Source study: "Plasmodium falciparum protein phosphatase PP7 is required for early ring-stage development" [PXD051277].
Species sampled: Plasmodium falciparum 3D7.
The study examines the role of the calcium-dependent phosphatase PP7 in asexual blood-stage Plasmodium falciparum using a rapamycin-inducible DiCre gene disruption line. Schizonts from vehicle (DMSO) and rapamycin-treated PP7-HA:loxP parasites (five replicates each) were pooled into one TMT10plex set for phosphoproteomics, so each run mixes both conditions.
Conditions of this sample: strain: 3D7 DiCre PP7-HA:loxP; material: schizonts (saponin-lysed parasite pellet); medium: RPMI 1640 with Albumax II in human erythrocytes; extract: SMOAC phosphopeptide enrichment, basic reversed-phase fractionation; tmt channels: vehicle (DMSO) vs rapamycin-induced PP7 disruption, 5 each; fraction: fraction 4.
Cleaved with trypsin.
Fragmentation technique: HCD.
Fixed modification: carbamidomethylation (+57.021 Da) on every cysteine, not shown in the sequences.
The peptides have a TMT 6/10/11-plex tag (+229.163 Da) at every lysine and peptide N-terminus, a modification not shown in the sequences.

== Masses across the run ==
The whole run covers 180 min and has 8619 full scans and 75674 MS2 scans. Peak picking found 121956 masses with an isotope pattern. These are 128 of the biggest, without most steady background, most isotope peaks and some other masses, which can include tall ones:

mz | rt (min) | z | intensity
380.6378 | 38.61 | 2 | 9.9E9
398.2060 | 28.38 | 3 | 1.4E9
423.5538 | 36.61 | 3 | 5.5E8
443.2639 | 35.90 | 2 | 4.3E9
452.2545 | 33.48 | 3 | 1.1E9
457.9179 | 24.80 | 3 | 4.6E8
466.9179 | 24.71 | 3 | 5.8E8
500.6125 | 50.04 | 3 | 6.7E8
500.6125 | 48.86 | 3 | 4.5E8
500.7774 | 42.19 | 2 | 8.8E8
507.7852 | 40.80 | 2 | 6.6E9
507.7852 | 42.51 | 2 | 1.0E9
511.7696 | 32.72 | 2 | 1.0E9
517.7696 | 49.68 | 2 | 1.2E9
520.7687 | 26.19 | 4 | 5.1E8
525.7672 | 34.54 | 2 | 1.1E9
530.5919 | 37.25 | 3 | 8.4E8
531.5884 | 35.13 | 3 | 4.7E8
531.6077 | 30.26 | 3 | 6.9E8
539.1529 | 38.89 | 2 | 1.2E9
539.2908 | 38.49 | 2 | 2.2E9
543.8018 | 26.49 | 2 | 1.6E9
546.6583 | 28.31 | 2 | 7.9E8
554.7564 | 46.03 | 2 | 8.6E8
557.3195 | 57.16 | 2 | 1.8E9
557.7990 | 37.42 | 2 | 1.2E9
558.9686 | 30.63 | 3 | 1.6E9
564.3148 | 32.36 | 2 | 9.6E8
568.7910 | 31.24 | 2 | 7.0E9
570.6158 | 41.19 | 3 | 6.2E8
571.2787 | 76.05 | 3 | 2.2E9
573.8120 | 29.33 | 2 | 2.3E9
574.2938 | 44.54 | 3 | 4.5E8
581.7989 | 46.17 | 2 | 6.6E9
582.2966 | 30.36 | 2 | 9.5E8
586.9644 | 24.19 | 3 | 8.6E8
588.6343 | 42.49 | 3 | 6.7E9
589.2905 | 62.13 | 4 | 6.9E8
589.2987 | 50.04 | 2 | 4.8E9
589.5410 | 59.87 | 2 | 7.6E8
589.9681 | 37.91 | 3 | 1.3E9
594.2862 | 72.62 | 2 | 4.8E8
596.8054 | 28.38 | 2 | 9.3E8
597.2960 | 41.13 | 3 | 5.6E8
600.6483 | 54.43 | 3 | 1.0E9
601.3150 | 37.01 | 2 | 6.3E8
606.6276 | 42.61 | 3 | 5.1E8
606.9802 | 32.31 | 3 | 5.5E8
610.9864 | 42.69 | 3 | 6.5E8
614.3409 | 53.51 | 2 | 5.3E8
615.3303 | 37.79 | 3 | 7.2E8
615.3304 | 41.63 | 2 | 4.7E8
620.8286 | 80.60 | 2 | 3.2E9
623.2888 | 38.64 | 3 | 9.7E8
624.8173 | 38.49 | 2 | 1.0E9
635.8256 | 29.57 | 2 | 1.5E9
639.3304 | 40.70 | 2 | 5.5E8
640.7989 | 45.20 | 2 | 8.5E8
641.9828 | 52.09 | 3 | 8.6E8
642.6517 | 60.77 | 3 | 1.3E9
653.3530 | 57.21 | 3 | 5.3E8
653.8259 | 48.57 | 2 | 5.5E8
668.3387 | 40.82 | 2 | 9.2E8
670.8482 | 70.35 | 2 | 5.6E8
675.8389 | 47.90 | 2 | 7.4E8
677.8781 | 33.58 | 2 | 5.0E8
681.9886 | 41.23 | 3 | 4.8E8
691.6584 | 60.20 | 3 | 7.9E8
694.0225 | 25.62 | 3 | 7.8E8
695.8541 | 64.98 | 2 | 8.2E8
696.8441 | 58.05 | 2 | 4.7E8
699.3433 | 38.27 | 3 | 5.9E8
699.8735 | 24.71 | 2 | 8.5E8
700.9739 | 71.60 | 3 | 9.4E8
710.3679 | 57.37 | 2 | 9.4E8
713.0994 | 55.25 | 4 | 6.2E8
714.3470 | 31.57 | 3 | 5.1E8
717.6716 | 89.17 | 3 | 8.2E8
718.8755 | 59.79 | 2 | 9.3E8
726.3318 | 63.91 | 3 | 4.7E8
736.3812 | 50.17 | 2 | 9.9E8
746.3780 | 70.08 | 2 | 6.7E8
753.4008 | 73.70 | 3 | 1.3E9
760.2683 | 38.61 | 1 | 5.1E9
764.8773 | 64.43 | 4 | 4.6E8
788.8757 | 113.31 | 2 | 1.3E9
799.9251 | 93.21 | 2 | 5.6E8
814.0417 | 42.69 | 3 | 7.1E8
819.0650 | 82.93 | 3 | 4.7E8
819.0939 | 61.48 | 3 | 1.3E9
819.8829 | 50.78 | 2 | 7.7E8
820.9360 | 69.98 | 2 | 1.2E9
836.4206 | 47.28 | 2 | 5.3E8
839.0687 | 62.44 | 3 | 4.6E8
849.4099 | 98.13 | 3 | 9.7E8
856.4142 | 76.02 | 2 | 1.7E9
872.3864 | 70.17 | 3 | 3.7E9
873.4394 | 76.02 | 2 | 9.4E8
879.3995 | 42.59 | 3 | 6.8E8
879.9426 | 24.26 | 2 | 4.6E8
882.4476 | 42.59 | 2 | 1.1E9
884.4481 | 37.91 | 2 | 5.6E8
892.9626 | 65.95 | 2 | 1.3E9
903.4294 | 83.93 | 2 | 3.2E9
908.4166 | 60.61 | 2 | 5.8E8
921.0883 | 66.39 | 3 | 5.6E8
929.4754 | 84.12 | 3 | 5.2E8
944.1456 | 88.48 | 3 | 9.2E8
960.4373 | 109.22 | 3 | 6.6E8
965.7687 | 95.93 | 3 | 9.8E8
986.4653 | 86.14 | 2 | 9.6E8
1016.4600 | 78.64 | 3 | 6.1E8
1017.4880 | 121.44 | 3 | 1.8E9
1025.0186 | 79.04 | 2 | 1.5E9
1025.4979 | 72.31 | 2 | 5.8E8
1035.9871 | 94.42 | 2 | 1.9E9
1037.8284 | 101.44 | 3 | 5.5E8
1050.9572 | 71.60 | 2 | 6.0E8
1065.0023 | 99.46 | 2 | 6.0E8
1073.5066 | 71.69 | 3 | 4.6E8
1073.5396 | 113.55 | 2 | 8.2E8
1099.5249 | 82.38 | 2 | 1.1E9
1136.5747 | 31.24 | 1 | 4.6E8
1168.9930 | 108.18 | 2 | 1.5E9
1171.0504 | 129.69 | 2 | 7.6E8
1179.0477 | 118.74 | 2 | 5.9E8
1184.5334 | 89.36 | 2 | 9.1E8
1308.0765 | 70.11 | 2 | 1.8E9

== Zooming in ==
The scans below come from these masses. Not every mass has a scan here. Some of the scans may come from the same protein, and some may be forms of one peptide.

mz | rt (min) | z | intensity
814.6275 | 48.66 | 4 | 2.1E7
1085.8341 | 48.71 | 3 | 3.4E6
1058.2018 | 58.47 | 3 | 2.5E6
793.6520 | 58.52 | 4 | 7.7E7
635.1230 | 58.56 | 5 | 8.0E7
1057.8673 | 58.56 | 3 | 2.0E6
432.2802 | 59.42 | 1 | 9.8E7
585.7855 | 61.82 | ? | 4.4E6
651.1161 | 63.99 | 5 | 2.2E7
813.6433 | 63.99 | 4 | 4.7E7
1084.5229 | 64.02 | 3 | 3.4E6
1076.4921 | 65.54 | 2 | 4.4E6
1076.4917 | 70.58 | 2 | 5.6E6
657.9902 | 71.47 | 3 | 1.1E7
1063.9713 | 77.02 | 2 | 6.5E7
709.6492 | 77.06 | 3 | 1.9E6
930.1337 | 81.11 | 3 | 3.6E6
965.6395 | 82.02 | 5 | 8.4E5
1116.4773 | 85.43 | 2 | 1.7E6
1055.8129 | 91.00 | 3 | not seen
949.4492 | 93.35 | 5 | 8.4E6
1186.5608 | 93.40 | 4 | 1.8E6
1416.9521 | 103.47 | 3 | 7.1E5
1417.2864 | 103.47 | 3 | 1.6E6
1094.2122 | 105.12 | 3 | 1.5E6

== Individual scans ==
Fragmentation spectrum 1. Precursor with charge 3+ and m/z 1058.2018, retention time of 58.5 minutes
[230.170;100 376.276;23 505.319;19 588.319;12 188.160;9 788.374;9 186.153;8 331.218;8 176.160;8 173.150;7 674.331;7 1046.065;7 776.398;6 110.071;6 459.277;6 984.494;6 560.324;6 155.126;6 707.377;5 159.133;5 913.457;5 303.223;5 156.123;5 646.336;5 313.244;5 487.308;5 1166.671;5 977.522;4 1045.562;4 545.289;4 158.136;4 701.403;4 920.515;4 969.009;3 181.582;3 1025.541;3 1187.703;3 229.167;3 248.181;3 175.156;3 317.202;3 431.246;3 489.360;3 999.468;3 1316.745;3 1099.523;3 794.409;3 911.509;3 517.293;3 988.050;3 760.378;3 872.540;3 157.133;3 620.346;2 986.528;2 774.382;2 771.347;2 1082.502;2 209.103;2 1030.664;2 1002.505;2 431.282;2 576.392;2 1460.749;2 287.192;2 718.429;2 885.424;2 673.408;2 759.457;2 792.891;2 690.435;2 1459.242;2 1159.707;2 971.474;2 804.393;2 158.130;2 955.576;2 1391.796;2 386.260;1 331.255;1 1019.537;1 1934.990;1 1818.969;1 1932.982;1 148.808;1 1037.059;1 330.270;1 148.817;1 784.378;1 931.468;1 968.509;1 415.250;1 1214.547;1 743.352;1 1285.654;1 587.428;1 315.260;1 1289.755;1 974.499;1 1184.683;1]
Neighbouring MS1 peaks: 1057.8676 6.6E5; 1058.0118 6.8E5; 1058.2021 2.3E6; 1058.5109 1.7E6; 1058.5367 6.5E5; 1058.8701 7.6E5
Top candidate: TQELKEEGKEDDAHS(+79.97)SDEK selected as M+1
How sure: 0.95
From: Protein transport protein SEC7, putative (PF3D7_1442900, Q8IL42)
Labelled peaks: 376.276 [y1]; 505.319 [y2]; 620.346 [y3]; 707.377 [y4]; 331.218 [b1]; 459.277 [b2]; 588.319 [b3]; 701.403 [b4]; 1187.703 [b6]; 1316.745 [b7]; 988.050 [b11^2]; 1045.562 [b12^2]; 487.308 [y2-18]; 776.398 [y5-98]; 913.457 [y6-98]; 984.494 [y7-98]; 1099.523 [y8-98]; 1214.547 [y9-98]; 1037.059 [b12-17^2]; 303.223 [a1]; 431.282 [a2]; 560.324 [a3]; 673.408 [a4]; 1159.707 [a6]; 110.071 [Imm-H]; 230.170 [cleaved tag]; 1046.065 [b12^2 M+1]

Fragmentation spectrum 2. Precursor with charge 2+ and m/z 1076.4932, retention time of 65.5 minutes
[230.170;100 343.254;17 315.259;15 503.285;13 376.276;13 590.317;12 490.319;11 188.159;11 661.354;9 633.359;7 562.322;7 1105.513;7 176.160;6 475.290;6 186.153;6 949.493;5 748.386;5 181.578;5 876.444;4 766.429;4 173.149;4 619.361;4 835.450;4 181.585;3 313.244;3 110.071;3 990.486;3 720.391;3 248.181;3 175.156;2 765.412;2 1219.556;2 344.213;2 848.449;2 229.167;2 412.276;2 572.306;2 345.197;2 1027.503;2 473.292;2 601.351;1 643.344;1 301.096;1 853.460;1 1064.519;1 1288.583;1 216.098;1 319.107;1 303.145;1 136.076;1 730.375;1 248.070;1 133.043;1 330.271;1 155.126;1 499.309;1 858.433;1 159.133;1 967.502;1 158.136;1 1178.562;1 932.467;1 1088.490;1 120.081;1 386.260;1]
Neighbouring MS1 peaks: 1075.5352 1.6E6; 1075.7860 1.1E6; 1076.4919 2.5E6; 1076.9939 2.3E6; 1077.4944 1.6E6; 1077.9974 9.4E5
Top candidate: LCSASQNDNS(+79.97)FENK
How sure: 0.99
From: Phosphoglycerate mutase, putative (PF3D7_0310300, C0H469)
Labelled peaks: 376.276 [y1]; 490.319 [y2]; 619.361 [y3]; 766.429 [y4]; 343.254 [b1]; 503.285 [b2]; 590.317 [b3]; 661.354 [b4]; 748.386 [b5]; 876.444 [b6]; 990.486 [b7]; 1105.513 [b8]; 1219.556 [b9]; 473.292 [y2-17]; 601.351 [y3-18]; 835.450 [y5-98]; 949.493 [y6-98]; 1064.519 [y7-98]; 1178.562 [y8-98]; 572.306 [b3-18]; 643.344 [b4-18]; 730.375 [b5-18]; 858.433 [b6-18]; 1088.490 [b8-17]; 1288.583 [b10-98]; 315.259 [a1]; 475.290 [a2]; 562.322 [a3]; 633.359 [a4]; 720.391 [a5]; 848.449 [a6]; 1027.503 [p-98^2]; 216.098 [internal SQ]; 248.070 [internal CS]; 301.096 [internal CSA-18]; 319.107 [internal CSA]; 120.081 [Imm-F]; 133.043 [Imm-C(cam)]; 230.170 [cleaved tag]

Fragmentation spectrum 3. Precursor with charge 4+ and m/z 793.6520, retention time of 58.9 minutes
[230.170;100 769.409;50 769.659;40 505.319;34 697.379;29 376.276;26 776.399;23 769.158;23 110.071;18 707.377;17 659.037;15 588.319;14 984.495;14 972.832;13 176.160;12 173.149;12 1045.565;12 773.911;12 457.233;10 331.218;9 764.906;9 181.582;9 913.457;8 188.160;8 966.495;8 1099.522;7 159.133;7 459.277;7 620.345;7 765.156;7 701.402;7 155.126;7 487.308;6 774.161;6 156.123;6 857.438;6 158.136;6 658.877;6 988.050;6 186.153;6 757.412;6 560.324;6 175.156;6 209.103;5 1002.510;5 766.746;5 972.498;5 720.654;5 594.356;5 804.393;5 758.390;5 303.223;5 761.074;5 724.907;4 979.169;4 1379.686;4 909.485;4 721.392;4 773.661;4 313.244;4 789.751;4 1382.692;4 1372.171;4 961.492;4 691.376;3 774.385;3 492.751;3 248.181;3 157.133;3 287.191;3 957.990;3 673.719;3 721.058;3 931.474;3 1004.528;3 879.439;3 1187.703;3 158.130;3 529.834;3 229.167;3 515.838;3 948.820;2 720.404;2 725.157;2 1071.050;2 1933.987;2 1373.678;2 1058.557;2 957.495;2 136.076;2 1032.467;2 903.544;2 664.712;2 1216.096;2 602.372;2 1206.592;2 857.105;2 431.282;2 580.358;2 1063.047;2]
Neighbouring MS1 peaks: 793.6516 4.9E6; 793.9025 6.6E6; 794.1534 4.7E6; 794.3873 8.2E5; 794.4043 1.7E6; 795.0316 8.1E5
Top candidate: TQELKEEGKEDDAHS(+79.97)SDEK
How sure: 0.95
From: Protein transport protein SEC7, putative (PF3D7_1442900, Q8IL42)
Labelled peaks: 376.276 [y1]; 505.319 [y2]; 620.345 [y3]; 707.377 [y4]; 331.218 [b1]; 459.277 [b2]; 588.319 [b3]; 701.402 [b4]; 529.834 [b5^2]; 1187.703 [b6]; 594.356 [b6^2]; 658.877 [b7^2]; 988.050 [b11^2]; 659.037 [b11^3]; 1045.565 [b12^2]; 697.379 [b12^3]; 721.058 [b13^3]; 766.746 [b14^3]; 487.308 [y2-18]; 776.399 [y5-98]; 913.457 [y6-98]; 457.233 [y6-98^2]; 984.495 [y7-98]; 492.751 [y7-98^2]; 1099.522 [y8-98]; 879.439 [y12-98^2]; 303.223 [a1]; 431.282 [a2]; 560.324 [a3]; 769.158 [p-98^4]; 209.103 [internal AH]; 110.071 [Imm-H]; 230.170 [cleaved tag]; 721.392 [b13^3 M+1]; 769.409 [p-98^4 M+1]; 769.659 [p-98^4 M+2]

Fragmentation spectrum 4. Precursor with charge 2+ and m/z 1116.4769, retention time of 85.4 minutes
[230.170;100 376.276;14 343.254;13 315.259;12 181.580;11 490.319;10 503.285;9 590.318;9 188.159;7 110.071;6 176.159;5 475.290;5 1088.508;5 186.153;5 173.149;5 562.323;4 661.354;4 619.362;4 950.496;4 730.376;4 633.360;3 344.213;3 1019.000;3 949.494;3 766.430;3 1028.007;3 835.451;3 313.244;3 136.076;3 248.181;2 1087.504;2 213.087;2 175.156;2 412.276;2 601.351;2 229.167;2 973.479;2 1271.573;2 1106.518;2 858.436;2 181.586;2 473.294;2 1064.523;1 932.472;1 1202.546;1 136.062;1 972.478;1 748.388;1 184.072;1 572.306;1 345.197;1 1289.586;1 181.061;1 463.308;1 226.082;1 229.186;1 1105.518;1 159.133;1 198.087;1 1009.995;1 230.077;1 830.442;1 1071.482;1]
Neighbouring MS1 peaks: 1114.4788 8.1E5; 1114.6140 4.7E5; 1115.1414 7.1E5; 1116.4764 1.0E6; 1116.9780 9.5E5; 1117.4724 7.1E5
Relative to scan 2, this peptide measures about 79.97 Da heavier. The peaks in common include scan 2's b1, b2, b3, b4, y1, y2, y3 and y4.
Top candidate: LCSAS(+79.97)QNDNS(+79.97)FENK
How sure: 0.99
From: Phosphoglycerate mutase, putative (PF3D7_0310300, C0H469)
Labelled peaks: 376.276 [y1]; 490.319 [y2]; 619.362 [y3]; 766.430 [y4]; 343.254 [b1]; 503.285 [b2]; 590.318 [b3]; 661.354 [b4]; 473.294 [y2-17]; 601.351 [y3-18]; 835.451 [y5-98]; 949.494 [y6-98]; 1064.523 [y7-98]; 572.306 [b3-18]; 730.376 [b5-98]; 858.436 [b6-98]; 972.478 [b7-98]; 1087.504 [b8-98]; 315.259 [a1]; 475.290 [a2]; 562.323 [a3]; 633.360 [a4]; 230.170 [cleaved tag]

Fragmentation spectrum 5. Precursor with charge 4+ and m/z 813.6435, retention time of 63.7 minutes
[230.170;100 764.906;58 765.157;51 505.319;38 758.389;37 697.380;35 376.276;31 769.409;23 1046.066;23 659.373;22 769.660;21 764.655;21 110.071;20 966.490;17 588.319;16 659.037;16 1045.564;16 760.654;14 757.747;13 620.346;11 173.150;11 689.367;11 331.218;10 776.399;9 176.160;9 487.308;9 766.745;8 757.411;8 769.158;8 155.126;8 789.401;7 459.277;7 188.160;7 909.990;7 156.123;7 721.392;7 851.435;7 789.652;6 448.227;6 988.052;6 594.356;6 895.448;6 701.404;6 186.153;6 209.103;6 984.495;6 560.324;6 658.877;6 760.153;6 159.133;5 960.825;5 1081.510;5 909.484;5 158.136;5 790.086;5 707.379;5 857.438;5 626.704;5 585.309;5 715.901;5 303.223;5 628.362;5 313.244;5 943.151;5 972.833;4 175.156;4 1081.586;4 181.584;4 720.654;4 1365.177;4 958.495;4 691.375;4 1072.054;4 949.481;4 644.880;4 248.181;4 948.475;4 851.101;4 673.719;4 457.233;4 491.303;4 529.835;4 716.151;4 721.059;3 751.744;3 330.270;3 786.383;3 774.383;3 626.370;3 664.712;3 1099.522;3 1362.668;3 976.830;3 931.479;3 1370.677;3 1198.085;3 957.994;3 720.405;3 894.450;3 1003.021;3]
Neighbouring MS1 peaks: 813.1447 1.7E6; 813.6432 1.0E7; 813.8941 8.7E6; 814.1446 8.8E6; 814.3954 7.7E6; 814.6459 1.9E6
Against scan 3, the neutral mass is about 79.97 Da heavier. Recurring here: that scan's b11^3, b12^2, b12^3, b13^3, b14^3, y1, y2 and y3.
Top candidate: TQELKEEGKEDDAHS(+79.97)S(+79.97)DEK
How sure: 0.99
From: Protein transport protein SEC7, putative (PF3D7_1442900, Q8IL42)
Labelled peaks: 376.276 [y1]; 505.319 [y2]; 620.346 [y3]; 331.218 [b1]; 459.277 [b2]; 588.319 [b3]; 701.404 [b4]; 529.835 [b5^2]; 594.356 [b6^2]; 658.877 [b7^2]; 988.052 [b11^2]; 659.037 [b11^3]; 1045.564 [b12^2]; 697.380 [b12^3]; 721.059 [b13^3]; 766.745 [b14^3]; 487.308 [y2-18]; 689.367 [y4-98]; 303.223 [a1]; 560.324 [a3]; 110.071 [Imm-H]; 230.170 [cleaved tag]; 659.373 [b11^3 M+1]; 721.392 [b13^3 M+1]; 1046.066 [b12^2 M+1]

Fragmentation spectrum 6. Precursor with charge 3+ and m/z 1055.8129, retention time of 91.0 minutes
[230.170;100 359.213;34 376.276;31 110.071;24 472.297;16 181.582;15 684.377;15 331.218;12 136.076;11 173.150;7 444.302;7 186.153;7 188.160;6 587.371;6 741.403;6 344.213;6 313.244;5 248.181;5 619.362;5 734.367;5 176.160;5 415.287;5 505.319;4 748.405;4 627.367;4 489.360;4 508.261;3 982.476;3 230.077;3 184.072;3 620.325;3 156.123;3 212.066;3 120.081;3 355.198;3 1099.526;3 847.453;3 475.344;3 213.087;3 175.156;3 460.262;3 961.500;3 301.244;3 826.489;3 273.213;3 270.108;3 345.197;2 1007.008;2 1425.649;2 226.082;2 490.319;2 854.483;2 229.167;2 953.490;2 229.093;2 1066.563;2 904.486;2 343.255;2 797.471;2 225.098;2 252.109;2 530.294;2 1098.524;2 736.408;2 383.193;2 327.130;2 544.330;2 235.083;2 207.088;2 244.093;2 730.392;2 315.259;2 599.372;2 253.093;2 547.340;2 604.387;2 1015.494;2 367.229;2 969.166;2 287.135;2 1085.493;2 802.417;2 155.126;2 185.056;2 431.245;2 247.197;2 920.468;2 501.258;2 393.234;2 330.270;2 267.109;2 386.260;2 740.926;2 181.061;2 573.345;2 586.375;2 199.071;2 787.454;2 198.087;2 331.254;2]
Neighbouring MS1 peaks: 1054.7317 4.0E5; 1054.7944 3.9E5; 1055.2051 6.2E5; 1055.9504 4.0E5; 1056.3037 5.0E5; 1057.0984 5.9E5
Top candidate: NFENINS(+79.97)QTCTNDIDENVENEK
How sure: 0.55
Also possible: NFENINSQT(+79.97)CTNDIDENVENEK (confidence 0.15); NFENINSQTCT(+79.97)NDIDENVENEK (confidence 0.15)
From: Phosphoglycerate mutase, putative (PF3D7_0310300, C0H469)
Labelled peaks (top candidate): 376.276 [y1]; 505.319 [y2]; 619.362 [y3]; 748.405 [y4]; 344.213 [b1]; 620.325 [b3]; 734.367 [b4]; 847.453 [b5]; 961.500 [b6]; 730.392 [y4-18]; 120.081 [Imm-F]; 230.170 [cleaved tag]

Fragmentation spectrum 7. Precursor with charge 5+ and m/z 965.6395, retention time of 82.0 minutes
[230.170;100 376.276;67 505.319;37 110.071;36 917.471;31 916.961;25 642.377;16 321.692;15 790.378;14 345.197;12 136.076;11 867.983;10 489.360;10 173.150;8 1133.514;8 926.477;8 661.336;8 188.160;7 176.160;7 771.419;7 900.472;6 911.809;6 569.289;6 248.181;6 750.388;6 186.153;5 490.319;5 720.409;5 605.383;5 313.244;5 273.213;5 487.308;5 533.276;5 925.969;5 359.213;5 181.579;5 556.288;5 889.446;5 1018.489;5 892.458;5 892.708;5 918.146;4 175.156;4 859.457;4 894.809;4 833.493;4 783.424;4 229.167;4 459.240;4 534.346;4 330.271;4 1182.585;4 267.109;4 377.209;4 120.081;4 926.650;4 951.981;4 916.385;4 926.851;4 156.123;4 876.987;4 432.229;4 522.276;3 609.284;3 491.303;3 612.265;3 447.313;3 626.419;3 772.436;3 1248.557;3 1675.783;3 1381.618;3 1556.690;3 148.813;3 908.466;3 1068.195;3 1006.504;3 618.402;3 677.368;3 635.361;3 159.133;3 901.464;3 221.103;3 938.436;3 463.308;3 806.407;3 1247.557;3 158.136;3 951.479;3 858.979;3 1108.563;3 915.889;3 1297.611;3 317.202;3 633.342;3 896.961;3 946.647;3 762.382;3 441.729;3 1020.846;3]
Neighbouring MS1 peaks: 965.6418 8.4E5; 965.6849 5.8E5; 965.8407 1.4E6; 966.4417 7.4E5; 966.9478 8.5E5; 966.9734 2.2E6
Top candidate: DSTQEVEDNIKDS(+79.97)IEGN(+0.98)KDDNANIS(+79.97)NDDEEHEK
How sure: 0.25
Also possible: DSTQEVEDNIKDS(+79.97)IEGNKDDN(+0.98)ANIS(+79.97)NDDEEHEK (confidence 0.25); DSTQEVEDNIKDS(+79.97)IEGNKDDNAN(+0.98)IS(+79.97)NDDEEHEK (confidence 0.20); DSTQEVEDNIKDS(+79.97)IEGNKDDNANIS(+79.97)N(+0.98)DDEEHEK (confidence 0.15)
From: Protein transport protein SEC7, putative (PF3D7_1442900, Q8IL42), if the peptide is right
Labelled peaks (top candidate): 376.276 [y1]; 505.319 [y2]; 642.377 [y3]; 321.692 [y3^2]; 771.419 [y4]; 345.197 [b1]; 432.229 [b2]; 533.276 [b3]; 661.336 [b4]; 790.378 [b5]; 889.446 [b6]; 1018.489 [b7]; 1133.514 [b8]; 1247.557 [b9]; 859.457 [b11^2]; 916.961 [b12^2]; 487.308 [y2-18]; 377.209 [y4-18^2]; 441.729 [y5-18^2]; 951.479 [b13-98^2]; 317.202 [a1]; 633.342 [a4]; 762.382 [a5]; 110.071 [Imm-H]; 230.170 [cleaved tag]; 917.471 [b12^2 M+1]; 951.981 [b13-98^2 M+1]; 1248.557 [b9 M+1]

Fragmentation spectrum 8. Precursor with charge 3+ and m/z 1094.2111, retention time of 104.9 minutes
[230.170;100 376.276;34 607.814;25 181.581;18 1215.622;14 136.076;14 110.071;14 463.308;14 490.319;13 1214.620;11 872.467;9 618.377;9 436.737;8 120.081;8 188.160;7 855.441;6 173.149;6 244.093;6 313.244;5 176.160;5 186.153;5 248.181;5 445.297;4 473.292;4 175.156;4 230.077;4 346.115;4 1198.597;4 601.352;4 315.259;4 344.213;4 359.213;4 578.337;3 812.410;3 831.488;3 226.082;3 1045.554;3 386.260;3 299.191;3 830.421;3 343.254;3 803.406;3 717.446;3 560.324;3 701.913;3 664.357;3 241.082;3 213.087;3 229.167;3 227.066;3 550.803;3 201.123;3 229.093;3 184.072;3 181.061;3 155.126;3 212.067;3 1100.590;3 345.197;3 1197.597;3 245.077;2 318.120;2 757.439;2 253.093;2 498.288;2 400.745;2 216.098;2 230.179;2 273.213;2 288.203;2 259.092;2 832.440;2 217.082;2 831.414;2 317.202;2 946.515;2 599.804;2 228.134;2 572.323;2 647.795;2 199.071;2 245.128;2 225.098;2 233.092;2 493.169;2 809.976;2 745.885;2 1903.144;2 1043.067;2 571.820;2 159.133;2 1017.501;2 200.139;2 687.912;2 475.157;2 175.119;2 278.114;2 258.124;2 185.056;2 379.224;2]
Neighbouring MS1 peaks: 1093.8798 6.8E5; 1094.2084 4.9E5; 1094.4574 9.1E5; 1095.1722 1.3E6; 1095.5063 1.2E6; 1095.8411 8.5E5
Top candidate: unknown

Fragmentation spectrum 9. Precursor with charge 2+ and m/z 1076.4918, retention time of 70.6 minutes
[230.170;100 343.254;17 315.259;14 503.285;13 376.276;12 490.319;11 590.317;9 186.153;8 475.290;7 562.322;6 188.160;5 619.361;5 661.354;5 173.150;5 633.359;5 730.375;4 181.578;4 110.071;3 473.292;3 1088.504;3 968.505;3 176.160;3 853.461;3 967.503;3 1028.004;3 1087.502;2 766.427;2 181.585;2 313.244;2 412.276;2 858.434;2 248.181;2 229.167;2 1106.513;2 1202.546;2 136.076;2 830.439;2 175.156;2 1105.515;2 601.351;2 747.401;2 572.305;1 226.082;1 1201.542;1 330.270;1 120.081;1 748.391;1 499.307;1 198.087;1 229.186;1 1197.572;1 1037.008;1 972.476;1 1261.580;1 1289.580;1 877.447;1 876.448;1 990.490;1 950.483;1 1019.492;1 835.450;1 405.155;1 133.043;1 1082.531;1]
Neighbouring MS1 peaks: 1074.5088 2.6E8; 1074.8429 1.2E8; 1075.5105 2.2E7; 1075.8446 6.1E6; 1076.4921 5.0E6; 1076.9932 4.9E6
Same precursor as scan 2, but 5 min later. A modification may sit on another residue here, which would move the fragments between the two sites. The peaks in common include scan 2's b1, b2, b3, b4, y1, y2, y3 and y4.
Top candidate: LCSAS(+79.97)QNDNSFENK
How sure: 0.98
From: Phosphoglycerate mutase, putative (PF3D7_0310300, C0H469)
Labelled peaks: 376.276 [y1]; 490.319 [y2]; 619.361 [y3]; 766.427 [y4]; 853.461 [y5]; 967.503 [y6]; 1082.531 [y7]; 343.254 [b1]; 503.285 [b2]; 590.317 [b3]; 661.354 [b4]; 473.292 [y2-17]; 601.351 [y3-18]; 835.450 [y5-18]; 950.483 [y6-17]; 572.305 [b3-18]; 730.375 [b5-98]; 858.434 [b6-98]; 972.476 [b7-98]; 1087.502 [b8-98]; 1201.542 [b9-98]; 315.259 [a1]; 475.290 [a2]; 562.322 [a3]; 633.359 [a4]; 120.081 [Imm-F]; 133.043 [Imm-C(cam)]; 230.170 [cleaved tag]; 968.505 [y6 M+1]; 1088.504 [b8-98 M+1]; 1202.546 [b9-98 M+1]

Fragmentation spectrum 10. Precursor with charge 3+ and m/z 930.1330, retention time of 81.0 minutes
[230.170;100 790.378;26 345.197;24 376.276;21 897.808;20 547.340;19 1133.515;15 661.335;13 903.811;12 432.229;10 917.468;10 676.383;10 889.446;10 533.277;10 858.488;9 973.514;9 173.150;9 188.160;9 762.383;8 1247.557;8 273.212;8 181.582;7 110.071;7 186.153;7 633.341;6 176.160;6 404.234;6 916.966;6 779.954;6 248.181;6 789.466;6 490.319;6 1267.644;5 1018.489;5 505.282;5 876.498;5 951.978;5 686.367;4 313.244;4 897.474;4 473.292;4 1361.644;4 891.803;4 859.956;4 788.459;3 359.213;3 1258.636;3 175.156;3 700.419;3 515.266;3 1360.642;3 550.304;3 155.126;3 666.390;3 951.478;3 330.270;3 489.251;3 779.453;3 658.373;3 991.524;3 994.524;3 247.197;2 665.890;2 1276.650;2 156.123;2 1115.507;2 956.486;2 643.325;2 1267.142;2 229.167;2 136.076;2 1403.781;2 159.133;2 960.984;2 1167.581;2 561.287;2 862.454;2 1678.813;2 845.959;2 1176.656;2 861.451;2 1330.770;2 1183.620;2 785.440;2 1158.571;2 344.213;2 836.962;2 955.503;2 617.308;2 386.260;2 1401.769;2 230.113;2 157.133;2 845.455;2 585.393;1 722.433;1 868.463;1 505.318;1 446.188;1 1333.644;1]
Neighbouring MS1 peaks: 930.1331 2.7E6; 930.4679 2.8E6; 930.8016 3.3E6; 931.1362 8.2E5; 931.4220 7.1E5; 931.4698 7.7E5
Top candidate: DSTQEVEDNIKDS(+79.97)IEGNK
How sure: 0.99
From: Protein transport protein SEC7, putative (PF3D7_1442900, Q8IL42)
Labelled peaks: 376.276 [y1]; 490.319 [y2]; 547.340 [y3]; 676.383 [y4]; 789.466 [y5]; 345.197 [b1]; 432.229 [b2]; 533.277 [b3]; 661.335 [b4]; 790.378 [b5]; 889.446 [b6]; 1018.489 [b7]; 1133.515 [b8]; 1247.557 [b9]; 1360.642 [b10]; 916.966 [b12^2]; 473.292 [y2-17]; 658.373 [y4-18]; 858.488 [y6-98]; 973.514 [y7-98]; 1330.770 [y8-98]; 665.890 [y8-98^2]; 722.433 [y9-98^2]; 779.453 [y10-98^2]; 836.962 [y11-98^2]; 515.266 [b3-18]; 643.325 [b4-18]; 1115.507 [b8-18]; 951.478 [b13-98^2]; 404.234 [a2]; 505.282 [a3]; 633.341 [a4]; 762.383 [a5]; 861.451 [a6]; 897.474 [p-98^3]; 230.113 [internal TQ]; 446.188 [internal STQE]; 585.393 [internal NIK]; 700.419 [internal DNIK]; 230.170 [cleaved tag]; 666.390 [y8-98^2 M+1]; 862.454 [a6 M+1]; 917.468 [b12^2 M+1]; 951.978 [b13-98^2 M+1]; 1361.644 [b10 M+1]

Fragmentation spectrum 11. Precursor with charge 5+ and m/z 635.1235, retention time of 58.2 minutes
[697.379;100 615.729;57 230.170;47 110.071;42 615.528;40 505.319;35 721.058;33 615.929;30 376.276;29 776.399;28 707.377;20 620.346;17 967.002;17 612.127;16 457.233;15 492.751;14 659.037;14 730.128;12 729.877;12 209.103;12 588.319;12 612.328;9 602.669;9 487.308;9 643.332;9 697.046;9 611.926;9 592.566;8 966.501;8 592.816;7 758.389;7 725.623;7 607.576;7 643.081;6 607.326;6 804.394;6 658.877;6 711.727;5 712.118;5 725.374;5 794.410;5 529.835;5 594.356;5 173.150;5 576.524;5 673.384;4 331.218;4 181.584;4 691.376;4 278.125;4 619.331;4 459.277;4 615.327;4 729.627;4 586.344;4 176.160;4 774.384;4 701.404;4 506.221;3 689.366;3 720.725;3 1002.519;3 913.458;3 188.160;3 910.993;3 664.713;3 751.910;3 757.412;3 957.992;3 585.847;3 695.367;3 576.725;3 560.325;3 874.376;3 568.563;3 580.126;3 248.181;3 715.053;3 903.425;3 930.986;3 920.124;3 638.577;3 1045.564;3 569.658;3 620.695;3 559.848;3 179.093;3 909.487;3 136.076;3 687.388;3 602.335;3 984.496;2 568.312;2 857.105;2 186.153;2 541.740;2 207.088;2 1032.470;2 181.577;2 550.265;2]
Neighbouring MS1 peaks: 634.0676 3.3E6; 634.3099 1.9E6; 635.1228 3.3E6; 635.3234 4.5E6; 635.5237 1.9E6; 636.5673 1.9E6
Same neutral mass as scan 3, in a different charge state. The peaks in common include that scan's b11^3, b12^2, b12^3, b13^3, y1, y2, y3 and y4.
Top candidate: TQELKEEGKEDDAHS(+79.97)SDEK
How sure: 0.90
Also possible: TQELKEEGKEDDAHSS(+79.97)DEK (confidence 0.10)
From: Protein transport protein SEC7, putative (PF3D7_1442900, Q8IL42)
Labelled peaks (top candidate): 376.276 [y1]; 505.319 [y2]; 620.346 [y3]; 707.377 [y4]; 874.376 [y5]; 506.221 [y6^2]; 541.740 [y7^2]; 331.218 [b1]; 459.277 [b2]; 588.319 [b3]; 701.404 [b4]; 529.835 [b5^2]; 594.356 [b6^2]; 658.877 [b7^2]; 687.388 [b8^2]; 620.695 [b10^3]; 659.037 [b11^3]; 1045.564 [b12^2]; 697.379 [b12^3]; 721.058 [b13^3]; 487.308 [y2-18]; 602.335 [y3-18]; 689.366 [y4-18]; 776.399 [y5-98]; 913.458 [y6-98]; 457.233 [y6-98^2]; 984.496 [y7-98]; 492.751 [y7-98^2]; 550.265 [y8-98^2]; 585.847 [b6-17^2]; 560.325 [a3]; 615.528 [p-98^5]; 209.103 [internal AH]; 110.071 [Imm-H]; 230.170 [cleaved tag]; 586.344 [b6-17^2 M+1]; 615.729 [p-98^5 M+1]; 615.929 [p-98^5 M+2]

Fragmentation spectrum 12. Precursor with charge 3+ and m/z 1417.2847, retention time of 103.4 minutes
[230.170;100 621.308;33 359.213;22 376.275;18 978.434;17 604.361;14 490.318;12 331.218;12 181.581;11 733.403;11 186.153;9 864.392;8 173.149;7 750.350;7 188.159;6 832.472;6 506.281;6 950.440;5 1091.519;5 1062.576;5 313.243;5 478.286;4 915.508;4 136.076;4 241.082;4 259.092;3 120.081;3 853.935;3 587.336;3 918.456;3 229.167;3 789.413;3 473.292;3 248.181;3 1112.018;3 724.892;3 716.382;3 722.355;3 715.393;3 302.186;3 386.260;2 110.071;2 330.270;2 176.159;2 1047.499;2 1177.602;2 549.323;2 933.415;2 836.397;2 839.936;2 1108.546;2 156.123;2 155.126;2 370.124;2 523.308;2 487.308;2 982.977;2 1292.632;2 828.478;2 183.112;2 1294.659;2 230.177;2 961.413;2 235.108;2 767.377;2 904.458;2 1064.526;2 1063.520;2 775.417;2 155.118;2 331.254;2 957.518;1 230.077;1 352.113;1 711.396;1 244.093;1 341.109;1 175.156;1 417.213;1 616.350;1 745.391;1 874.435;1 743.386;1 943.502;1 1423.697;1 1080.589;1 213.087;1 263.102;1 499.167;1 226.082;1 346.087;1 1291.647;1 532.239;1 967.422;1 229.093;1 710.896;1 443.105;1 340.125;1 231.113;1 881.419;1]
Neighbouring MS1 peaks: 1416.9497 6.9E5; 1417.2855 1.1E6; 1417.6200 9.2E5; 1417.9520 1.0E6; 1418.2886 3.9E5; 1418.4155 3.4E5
Top candidate: EFDENNIKEEEEEEEYDNDDDFT(+79.97)VENNK selected as M+1
How sure: 0.98
From: Phosphoglycerate mutase, putative (PF3D7_0310300, C0H469)
Labelled peaks: 376.275 [y1]; 490.318 [y2]; 604.361 [y3]; 733.403 [y4]; 832.472 [y5]; 359.213 [b1]; 506.281 [b2]; 621.308 [b3]; 750.350 [b4]; 864.392 [b5]; 978.434 [b6]; 1091.519 [b7]; 724.892 [b8^2]; 789.413 [b9^2]; 853.935 [b10^2]; 918.456 [b11^2]; 982.977 [b12^2]; 1047.499 [b13^2]; 1112.018 [b14^2]; 473.292 [y2-17]; 587.336 [y3-17]; 715.393 [y4-18]; 716.382 [y4-17]; 915.508 [y6-98]; 1062.576 [y7-98]; 1177.602 [y8-98]; 1292.632 [y9-98]; 961.413 [b6-17]; 331.218 [a1]; 478.286 [a2]; 722.355 [a4]; 836.397 [a5]; 950.440 [a6]; 1063.520 [a7]; 226.082 [internal EN-18]; 229.093 [internal NN]; 230.077 [internal DN]; 235.108 [internal FD-28]; 241.082 [internal EE-18]; 244.093 [internal EN]; 259.092 [internal EE]; 263.102 [internal FD]; 346.087 [internal DDD]; 487.308 [internal KE]; 616.350 [internal KEE]; 745.391 [internal KEEE]; 120.081 [Imm-F]; 136.076 [Imm-Y]; 230.170 [cleaved tag]; 1064.526 [a7 M+1]

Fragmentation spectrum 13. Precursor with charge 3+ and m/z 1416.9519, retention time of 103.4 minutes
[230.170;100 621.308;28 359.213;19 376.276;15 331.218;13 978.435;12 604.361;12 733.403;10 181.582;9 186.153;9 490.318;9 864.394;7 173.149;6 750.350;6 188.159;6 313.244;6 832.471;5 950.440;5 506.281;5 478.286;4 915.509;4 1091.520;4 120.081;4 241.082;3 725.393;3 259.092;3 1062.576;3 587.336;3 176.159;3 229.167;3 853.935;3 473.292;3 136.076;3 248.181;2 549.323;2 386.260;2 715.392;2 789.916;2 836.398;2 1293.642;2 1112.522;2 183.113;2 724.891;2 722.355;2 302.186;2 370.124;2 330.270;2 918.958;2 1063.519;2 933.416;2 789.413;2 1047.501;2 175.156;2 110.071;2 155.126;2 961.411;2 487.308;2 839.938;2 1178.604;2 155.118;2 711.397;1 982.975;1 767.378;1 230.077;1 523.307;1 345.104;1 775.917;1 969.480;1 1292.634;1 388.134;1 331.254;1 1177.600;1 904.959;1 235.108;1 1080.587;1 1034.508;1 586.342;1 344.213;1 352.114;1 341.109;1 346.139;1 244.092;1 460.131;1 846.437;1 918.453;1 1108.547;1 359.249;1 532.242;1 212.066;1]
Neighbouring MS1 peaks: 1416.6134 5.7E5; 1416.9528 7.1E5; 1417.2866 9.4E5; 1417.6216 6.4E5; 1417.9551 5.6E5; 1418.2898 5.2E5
Top candidate: EFDENNIKEEEEEEEYDNDDDFT(+79.97)VENNK
How sure: 0.90
Also possible: EFDENNIKEEEEEEEY(+79.97)DNDDDFTVENNK (confidence 0.10)
From: Phosphoglycerate mutase, putative (PF3D7_0310300, C0H469)
Labelled peaks (top candidate): 376.276 [y1]; 490.318 [y2]; 604.361 [y3]; 733.403 [y4]; 832.471 [y5]; 359.213 [b1]; 506.281 [b2]; 621.308 [b3]; 750.350 [b4]; 864.394 [b5]; 978.435 [b6]; 1091.520 [b7]; 724.891 [b8^2]; 789.413 [b9^2]; 853.935 [b10^2]; 918.453 [b11^2]; 982.975 [b12^2]; 1047.501 [b13^2]; 359.249 [y1-17]; 473.292 [y2-17]; 587.336 [y3-17]; 715.392 [y4-18]; 915.509 [y6-98]; 1062.576 [y7-98]; 1177.600 [y8-98]; 1292.634 [y9-98]; 961.411 [b6-17]; 331.218 [a1]; 478.286 [a2]; 722.355 [a4]; 836.398 [a5]; 950.440 [a6]; 1063.519 [a7]; 230.077 [internal DN]; 241.082 [internal EE-18]; 244.092 [internal EN]; 259.092 [internal EE]; 345.104 [internal DND]; 370.124 [internal EEE-18]; 388.134 [internal EEE]; 460.131 [internal DNDD]; 487.308 [internal KE]; 120.081 [Imm-F]; 136.076 [Imm-Y]; 230.170 [cleaved tag]; 725.393 [b8^2 M+1]; 789.916 [b9^2 M+1]; 918.958 [b11^2 M+1]; 1178.604 [y8-98 M+1]

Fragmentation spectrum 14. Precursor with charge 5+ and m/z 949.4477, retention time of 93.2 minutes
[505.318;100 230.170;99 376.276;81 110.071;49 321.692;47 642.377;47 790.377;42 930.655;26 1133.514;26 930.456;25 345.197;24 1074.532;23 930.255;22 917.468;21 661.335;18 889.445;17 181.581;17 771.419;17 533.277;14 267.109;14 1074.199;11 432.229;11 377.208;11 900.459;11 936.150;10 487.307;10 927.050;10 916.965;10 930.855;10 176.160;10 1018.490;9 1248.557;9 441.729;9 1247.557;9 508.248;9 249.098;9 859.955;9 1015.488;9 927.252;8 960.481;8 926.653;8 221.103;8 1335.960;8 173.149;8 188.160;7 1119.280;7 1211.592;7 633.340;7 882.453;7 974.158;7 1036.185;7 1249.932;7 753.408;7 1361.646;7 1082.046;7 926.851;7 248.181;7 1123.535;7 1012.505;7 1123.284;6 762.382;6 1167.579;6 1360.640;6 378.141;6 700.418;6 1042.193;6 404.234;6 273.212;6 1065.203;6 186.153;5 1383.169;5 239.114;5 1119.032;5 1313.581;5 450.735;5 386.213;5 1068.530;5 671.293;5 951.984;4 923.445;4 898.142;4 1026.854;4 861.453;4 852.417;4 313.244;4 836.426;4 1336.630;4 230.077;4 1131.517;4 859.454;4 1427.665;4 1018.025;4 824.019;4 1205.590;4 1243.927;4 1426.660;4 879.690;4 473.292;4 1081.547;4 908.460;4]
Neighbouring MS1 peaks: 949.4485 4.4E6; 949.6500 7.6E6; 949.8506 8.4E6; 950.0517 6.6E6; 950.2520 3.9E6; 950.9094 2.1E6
Relative to scan 10, the neutral mass is about 1954.82 Da heavier. Recurring here: that scan's b5, b6, b7, b8, b9, b10, b12^2 and y1.
Top candidate: DSTQEVEDNIKDSIEGNKDDNANIS(+79.97)NDDEEHEK
How sure: 0.98
From: Protein transport protein SEC7, putative (PF3D7_1442900, Q8IL42)
Labelled peaks: 376.276 [y1]; 505.318 [y2]; 642.377 [y3]; 321.692 [y3^2]; 771.419 [y4]; 386.213 [y4^2]; 900.459 [y5]; 450.735 [y5^2]; 1015.488 [y6]; 508.248 [y6^2]; 1361.646 [y29^3]; 345.197 [b1]; 432.229 [b2]; 533.277 [b3]; 661.335 [b4]; 790.377 [b5]; 889.445 [b6]; 1018.490 [b7]; 1133.514 [b8]; 1247.557 [b9]; 1360.640 [b10]; 859.454 [b11^2]; 916.965 [b12^2]; 960.481 [b13^2]; 1081.547 [b15^2]; 974.158 [b20^3]; 487.307 [y2-18]; 753.408 [y4-18]; 377.208 [y4-18^2]; 882.453 [y5-18]; 441.729 [y5-18^2]; 1313.581 [y9-98]; 1426.660 [y10-98]; 908.460 [b12-17^2]; 404.234 [a2]; 633.340 [a4]; 762.382 [a5]; 861.453 [a6]; 230.077 [internal DN]; 239.114 [internal EH-28]; 249.098 [internal EH-18]; 267.109 [internal EH]; 473.292 [internal KD]; 700.418 [internal DNIK]; 110.071 [Imm-H]; 230.170 [cleaved tag]; 917.468 [b12^2 M+1]; 1082.046 [b15^2 M+1]; 1248.557 [b9 M+1]; 1427.665 [y10-98 M+1]

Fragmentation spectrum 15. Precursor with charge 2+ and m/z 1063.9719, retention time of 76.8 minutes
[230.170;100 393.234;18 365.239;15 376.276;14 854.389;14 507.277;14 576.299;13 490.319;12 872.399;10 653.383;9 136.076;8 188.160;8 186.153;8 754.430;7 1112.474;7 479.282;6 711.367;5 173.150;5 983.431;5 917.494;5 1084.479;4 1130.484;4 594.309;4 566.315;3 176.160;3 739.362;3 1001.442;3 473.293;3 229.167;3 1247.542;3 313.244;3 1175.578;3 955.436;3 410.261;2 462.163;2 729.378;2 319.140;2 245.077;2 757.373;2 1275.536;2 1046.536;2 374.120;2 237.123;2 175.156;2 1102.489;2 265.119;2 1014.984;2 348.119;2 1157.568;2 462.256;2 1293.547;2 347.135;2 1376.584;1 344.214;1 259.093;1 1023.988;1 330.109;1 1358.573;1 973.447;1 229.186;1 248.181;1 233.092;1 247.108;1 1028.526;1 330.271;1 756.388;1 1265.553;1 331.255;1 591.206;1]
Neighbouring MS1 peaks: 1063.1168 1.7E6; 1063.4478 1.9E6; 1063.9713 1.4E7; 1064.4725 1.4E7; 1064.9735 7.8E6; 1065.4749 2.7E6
Top candidate: YNS(+79.97)YDEEYTYNK
How sure: 0.99
From: Phosphoglycerate mutase, putative (PF3D7_0310300, C0H469)
Labelled peaks: 376.276 [y1]; 490.319 [y2]; 653.383 [y3]; 754.430 [y4]; 917.494 [y5]; 1046.536 [y6]; 1175.578 [y7]; 393.234 [b1]; 507.277 [b2]; 473.293 [y2-17]; 1028.526 [y6-18]; 1157.568 [y7-18]; 576.299 [b3-98]; 739.362 [b4-98]; 854.389 [b5-98]; 983.431 [b6-98]; 1112.474 [b7-98]; 1275.536 [b8-98]; 1376.584 [b9-98]; 365.239 [a1]; 479.282 [a2]; 1014.984 [p-98^2]; 237.123 [internal YT-28]; 245.077 [internal DE]; 247.108 [internal YT-18]; 259.093 [internal EE]; 265.119 [internal YT]; 374.120 [internal DEE]; 136.076 [Imm-Y]; 230.170 [cleaved tag]

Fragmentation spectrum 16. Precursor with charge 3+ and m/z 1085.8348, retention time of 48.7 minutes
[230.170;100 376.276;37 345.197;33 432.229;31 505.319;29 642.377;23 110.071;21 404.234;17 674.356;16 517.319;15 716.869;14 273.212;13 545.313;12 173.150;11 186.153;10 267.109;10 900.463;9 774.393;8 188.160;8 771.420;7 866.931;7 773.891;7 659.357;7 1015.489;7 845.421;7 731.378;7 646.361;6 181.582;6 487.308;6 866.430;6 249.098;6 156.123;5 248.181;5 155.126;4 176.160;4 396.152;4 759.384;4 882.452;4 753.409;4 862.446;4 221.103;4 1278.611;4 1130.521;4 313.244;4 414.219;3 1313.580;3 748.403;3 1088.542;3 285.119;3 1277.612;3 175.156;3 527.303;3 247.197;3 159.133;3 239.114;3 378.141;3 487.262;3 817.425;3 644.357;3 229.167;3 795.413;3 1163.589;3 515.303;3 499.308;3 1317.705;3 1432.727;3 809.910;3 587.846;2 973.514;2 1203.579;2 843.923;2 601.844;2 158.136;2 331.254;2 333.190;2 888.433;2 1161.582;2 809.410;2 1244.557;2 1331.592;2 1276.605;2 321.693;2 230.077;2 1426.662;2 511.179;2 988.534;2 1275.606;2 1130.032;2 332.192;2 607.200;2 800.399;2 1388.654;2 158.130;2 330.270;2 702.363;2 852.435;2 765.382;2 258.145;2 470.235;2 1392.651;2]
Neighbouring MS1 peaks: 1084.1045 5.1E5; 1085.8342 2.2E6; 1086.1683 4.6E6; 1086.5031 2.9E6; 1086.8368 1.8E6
Against scan 14, the neutral mass is about 1487.72 Da lighter. The peaks in common include that scan's b2, y1, y2, y3, y3^2, y4, y5 and y6.
Top candidate: DSIEGNKDDNANIS(+79.97)NDDEEHEK
How sure: 0.99
From: Protein transport protein SEC7, putative (PF3D7_1442900, Q8IL42)
Labelled peaks: 376.276 [y1]; 505.319 [y2]; 642.377 [y3]; 321.693 [y3^2]; 771.420 [y4]; 900.463 [y5]; 1015.489 [y6]; 1130.521 [y7]; 1244.557 [y8]; 345.197 [b1]; 432.229 [b2]; 545.313 [b3]; 674.356 [b4]; 731.378 [b5]; 845.421 [b6]; 601.844 [b7^2]; 1317.705 [b8]; 659.357 [b8^2]; 1432.727 [b9]; 716.869 [b9^2]; 773.891 [b10^2]; 809.410 [b11^2]; 866.430 [b12^2]; 487.308 [y2-18]; 753.409 [y4-18]; 882.452 [y5-18]; 1313.580 [y9-98]; 1426.662 [y10-98]; 414.219 [b2-18]; 527.303 [b3-18]; 765.382 [b10-17^2]; 800.399 [b11-18^2]; 404.234 [a2]; 517.319 [a3]; 646.361 [a4]; 817.425 [a6]; 230.077 [internal DN]; 239.114 [internal EH-28]; 249.098 [internal EH-18]; 267.109 [internal EH]; 378.141 [internal EEH-18]; 396.152 [internal EEH]; 511.179 [internal DEEH]; 644.357 [internal GNKD]; 702.363 [internal NKDD]; 110.071 [Imm-H]; 230.170 [cleaved tag]; 774.393 [b10^2 M+1]; 809.910 [b11^2 M+1]; 866.931 [b12^2 M+1]

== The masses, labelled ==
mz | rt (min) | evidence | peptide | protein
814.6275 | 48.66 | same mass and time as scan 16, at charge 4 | DSIEGNKDDNANIS(+79.97)NDDEEHEK | Protein transport protein SEC7, putative (Q8IL42)
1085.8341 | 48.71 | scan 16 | DSIEGNKDDNANIS(+79.97)NDDEEHEK | Protein transport protein SEC7, putative (Q8IL42)
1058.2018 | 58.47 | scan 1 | TQELKEEGKEDDAHS(+79.97)SDEK selected as M+1 | Protein transport protein SEC7, putative (Q8IL42)
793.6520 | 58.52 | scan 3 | TQELKEEGKEDDAHS(+79.97)SDEK | Protein transport protein SEC7, putative (Q8IL42)
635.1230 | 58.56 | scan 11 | TQELKEEGKEDDAHS(+79.97)SDEK (site uncertain) | Protein transport protein SEC7, putative (Q8IL42)
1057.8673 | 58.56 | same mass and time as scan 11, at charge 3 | TQELKEEGKEDDAHS(+79.97)SDEK (site uncertain) | Protein transport protein SEC7, putative (Q8IL42)
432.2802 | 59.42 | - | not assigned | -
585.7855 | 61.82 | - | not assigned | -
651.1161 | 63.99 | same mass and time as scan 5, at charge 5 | TQELKEEGKEDDAHS(+79.97)S(+79.97)DEK | Protein transport protein SEC7, putative (Q8IL42)
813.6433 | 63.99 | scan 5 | TQELKEEGKEDDAHS(+79.97)S(+79.97)DEK | Protein transport protein SEC7, putative (Q8IL42)
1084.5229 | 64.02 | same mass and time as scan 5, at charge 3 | TQELKEEGKEDDAHS(+79.97)S(+79.97)DEK | Protein transport protein SEC7, putative (Q8IL42)
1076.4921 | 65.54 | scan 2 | LCSASQNDNS(+79.97)FENK | Phosphoglycerate mutase, putative (C0H469)
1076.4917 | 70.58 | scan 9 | LCSAS(+79.97)QNDNSFENK | Phosphoglycerate mutase, putative (C0H469)
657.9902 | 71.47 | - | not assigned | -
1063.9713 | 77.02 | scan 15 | YNS(+79.97)YDEEYTYNK | Phosphoglycerate mutase, putative (C0H469)
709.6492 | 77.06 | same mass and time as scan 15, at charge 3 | YNS(+79.97)YDEEYTYNK | Phosphoglycerate mutase, putative (C0H469)
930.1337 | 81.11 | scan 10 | DSTQEVEDNIKDS(+79.97)IEGNK | Protein transport protein SEC7, putative (Q8IL42)
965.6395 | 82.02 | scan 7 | DSTQEVEDNIKDS(+79.97)IEGN(+0.98)KDDNANIS(+79.97)NDDEEHEK (only a guess) | Protein transport protein SEC7, putative (Q8IL42), if the peptide is right
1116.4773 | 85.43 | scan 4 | LCSAS(+79.97)QNDNS(+79.97)FENK | Phosphoglycerate mutase, putative (C0H469)
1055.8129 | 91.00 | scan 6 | NFENINS(+79.97)QTCTNDIDENVENEK (site uncertain) | Phosphoglycerate mutase, putative (C0H469)
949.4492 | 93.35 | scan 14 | DSTQEVEDNIKDSIEGNKDDNANIS(+79.97)NDDEEHEK | Protein transport protein SEC7, putative (Q8IL42)
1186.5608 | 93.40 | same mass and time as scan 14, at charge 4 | DSTQEVEDNIKDSIEGNKDDNANIS(+79.97)NDDEEHEK | Protein transport protein SEC7, putative (Q8IL42)
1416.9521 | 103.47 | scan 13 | EFDENNIKEEEEEEEYDNDDDFT(+79.97)VENNK (site uncertain) | Phosphoglycerate mutase, putative (C0H469)
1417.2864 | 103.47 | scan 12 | EFDENNIKEEEEEEEYDNDDDFT(+79.97)VENNK selected as M+1 | Phosphoglycerate mutase, putative (C0H469)
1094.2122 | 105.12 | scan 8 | not assigned | -

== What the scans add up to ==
- Scans 1, 3, 5, 10, 11, 14 and 16: 4 peptides of Protein transport protein SEC7, putative (PF3D7_1442900, Q8IL42). These scans cover residues 3328-3379 of its 3384 residues. Scan 7 may belong here too.
- Scans 2, 4, 6, 9, 12, 13 and 15: 4 peptides of Phosphoglycerate mutase, putative (PF3D7_0310300, C0H469). These scans cover residues 43-54, 443-478 and 510-537 of its 1165 residues.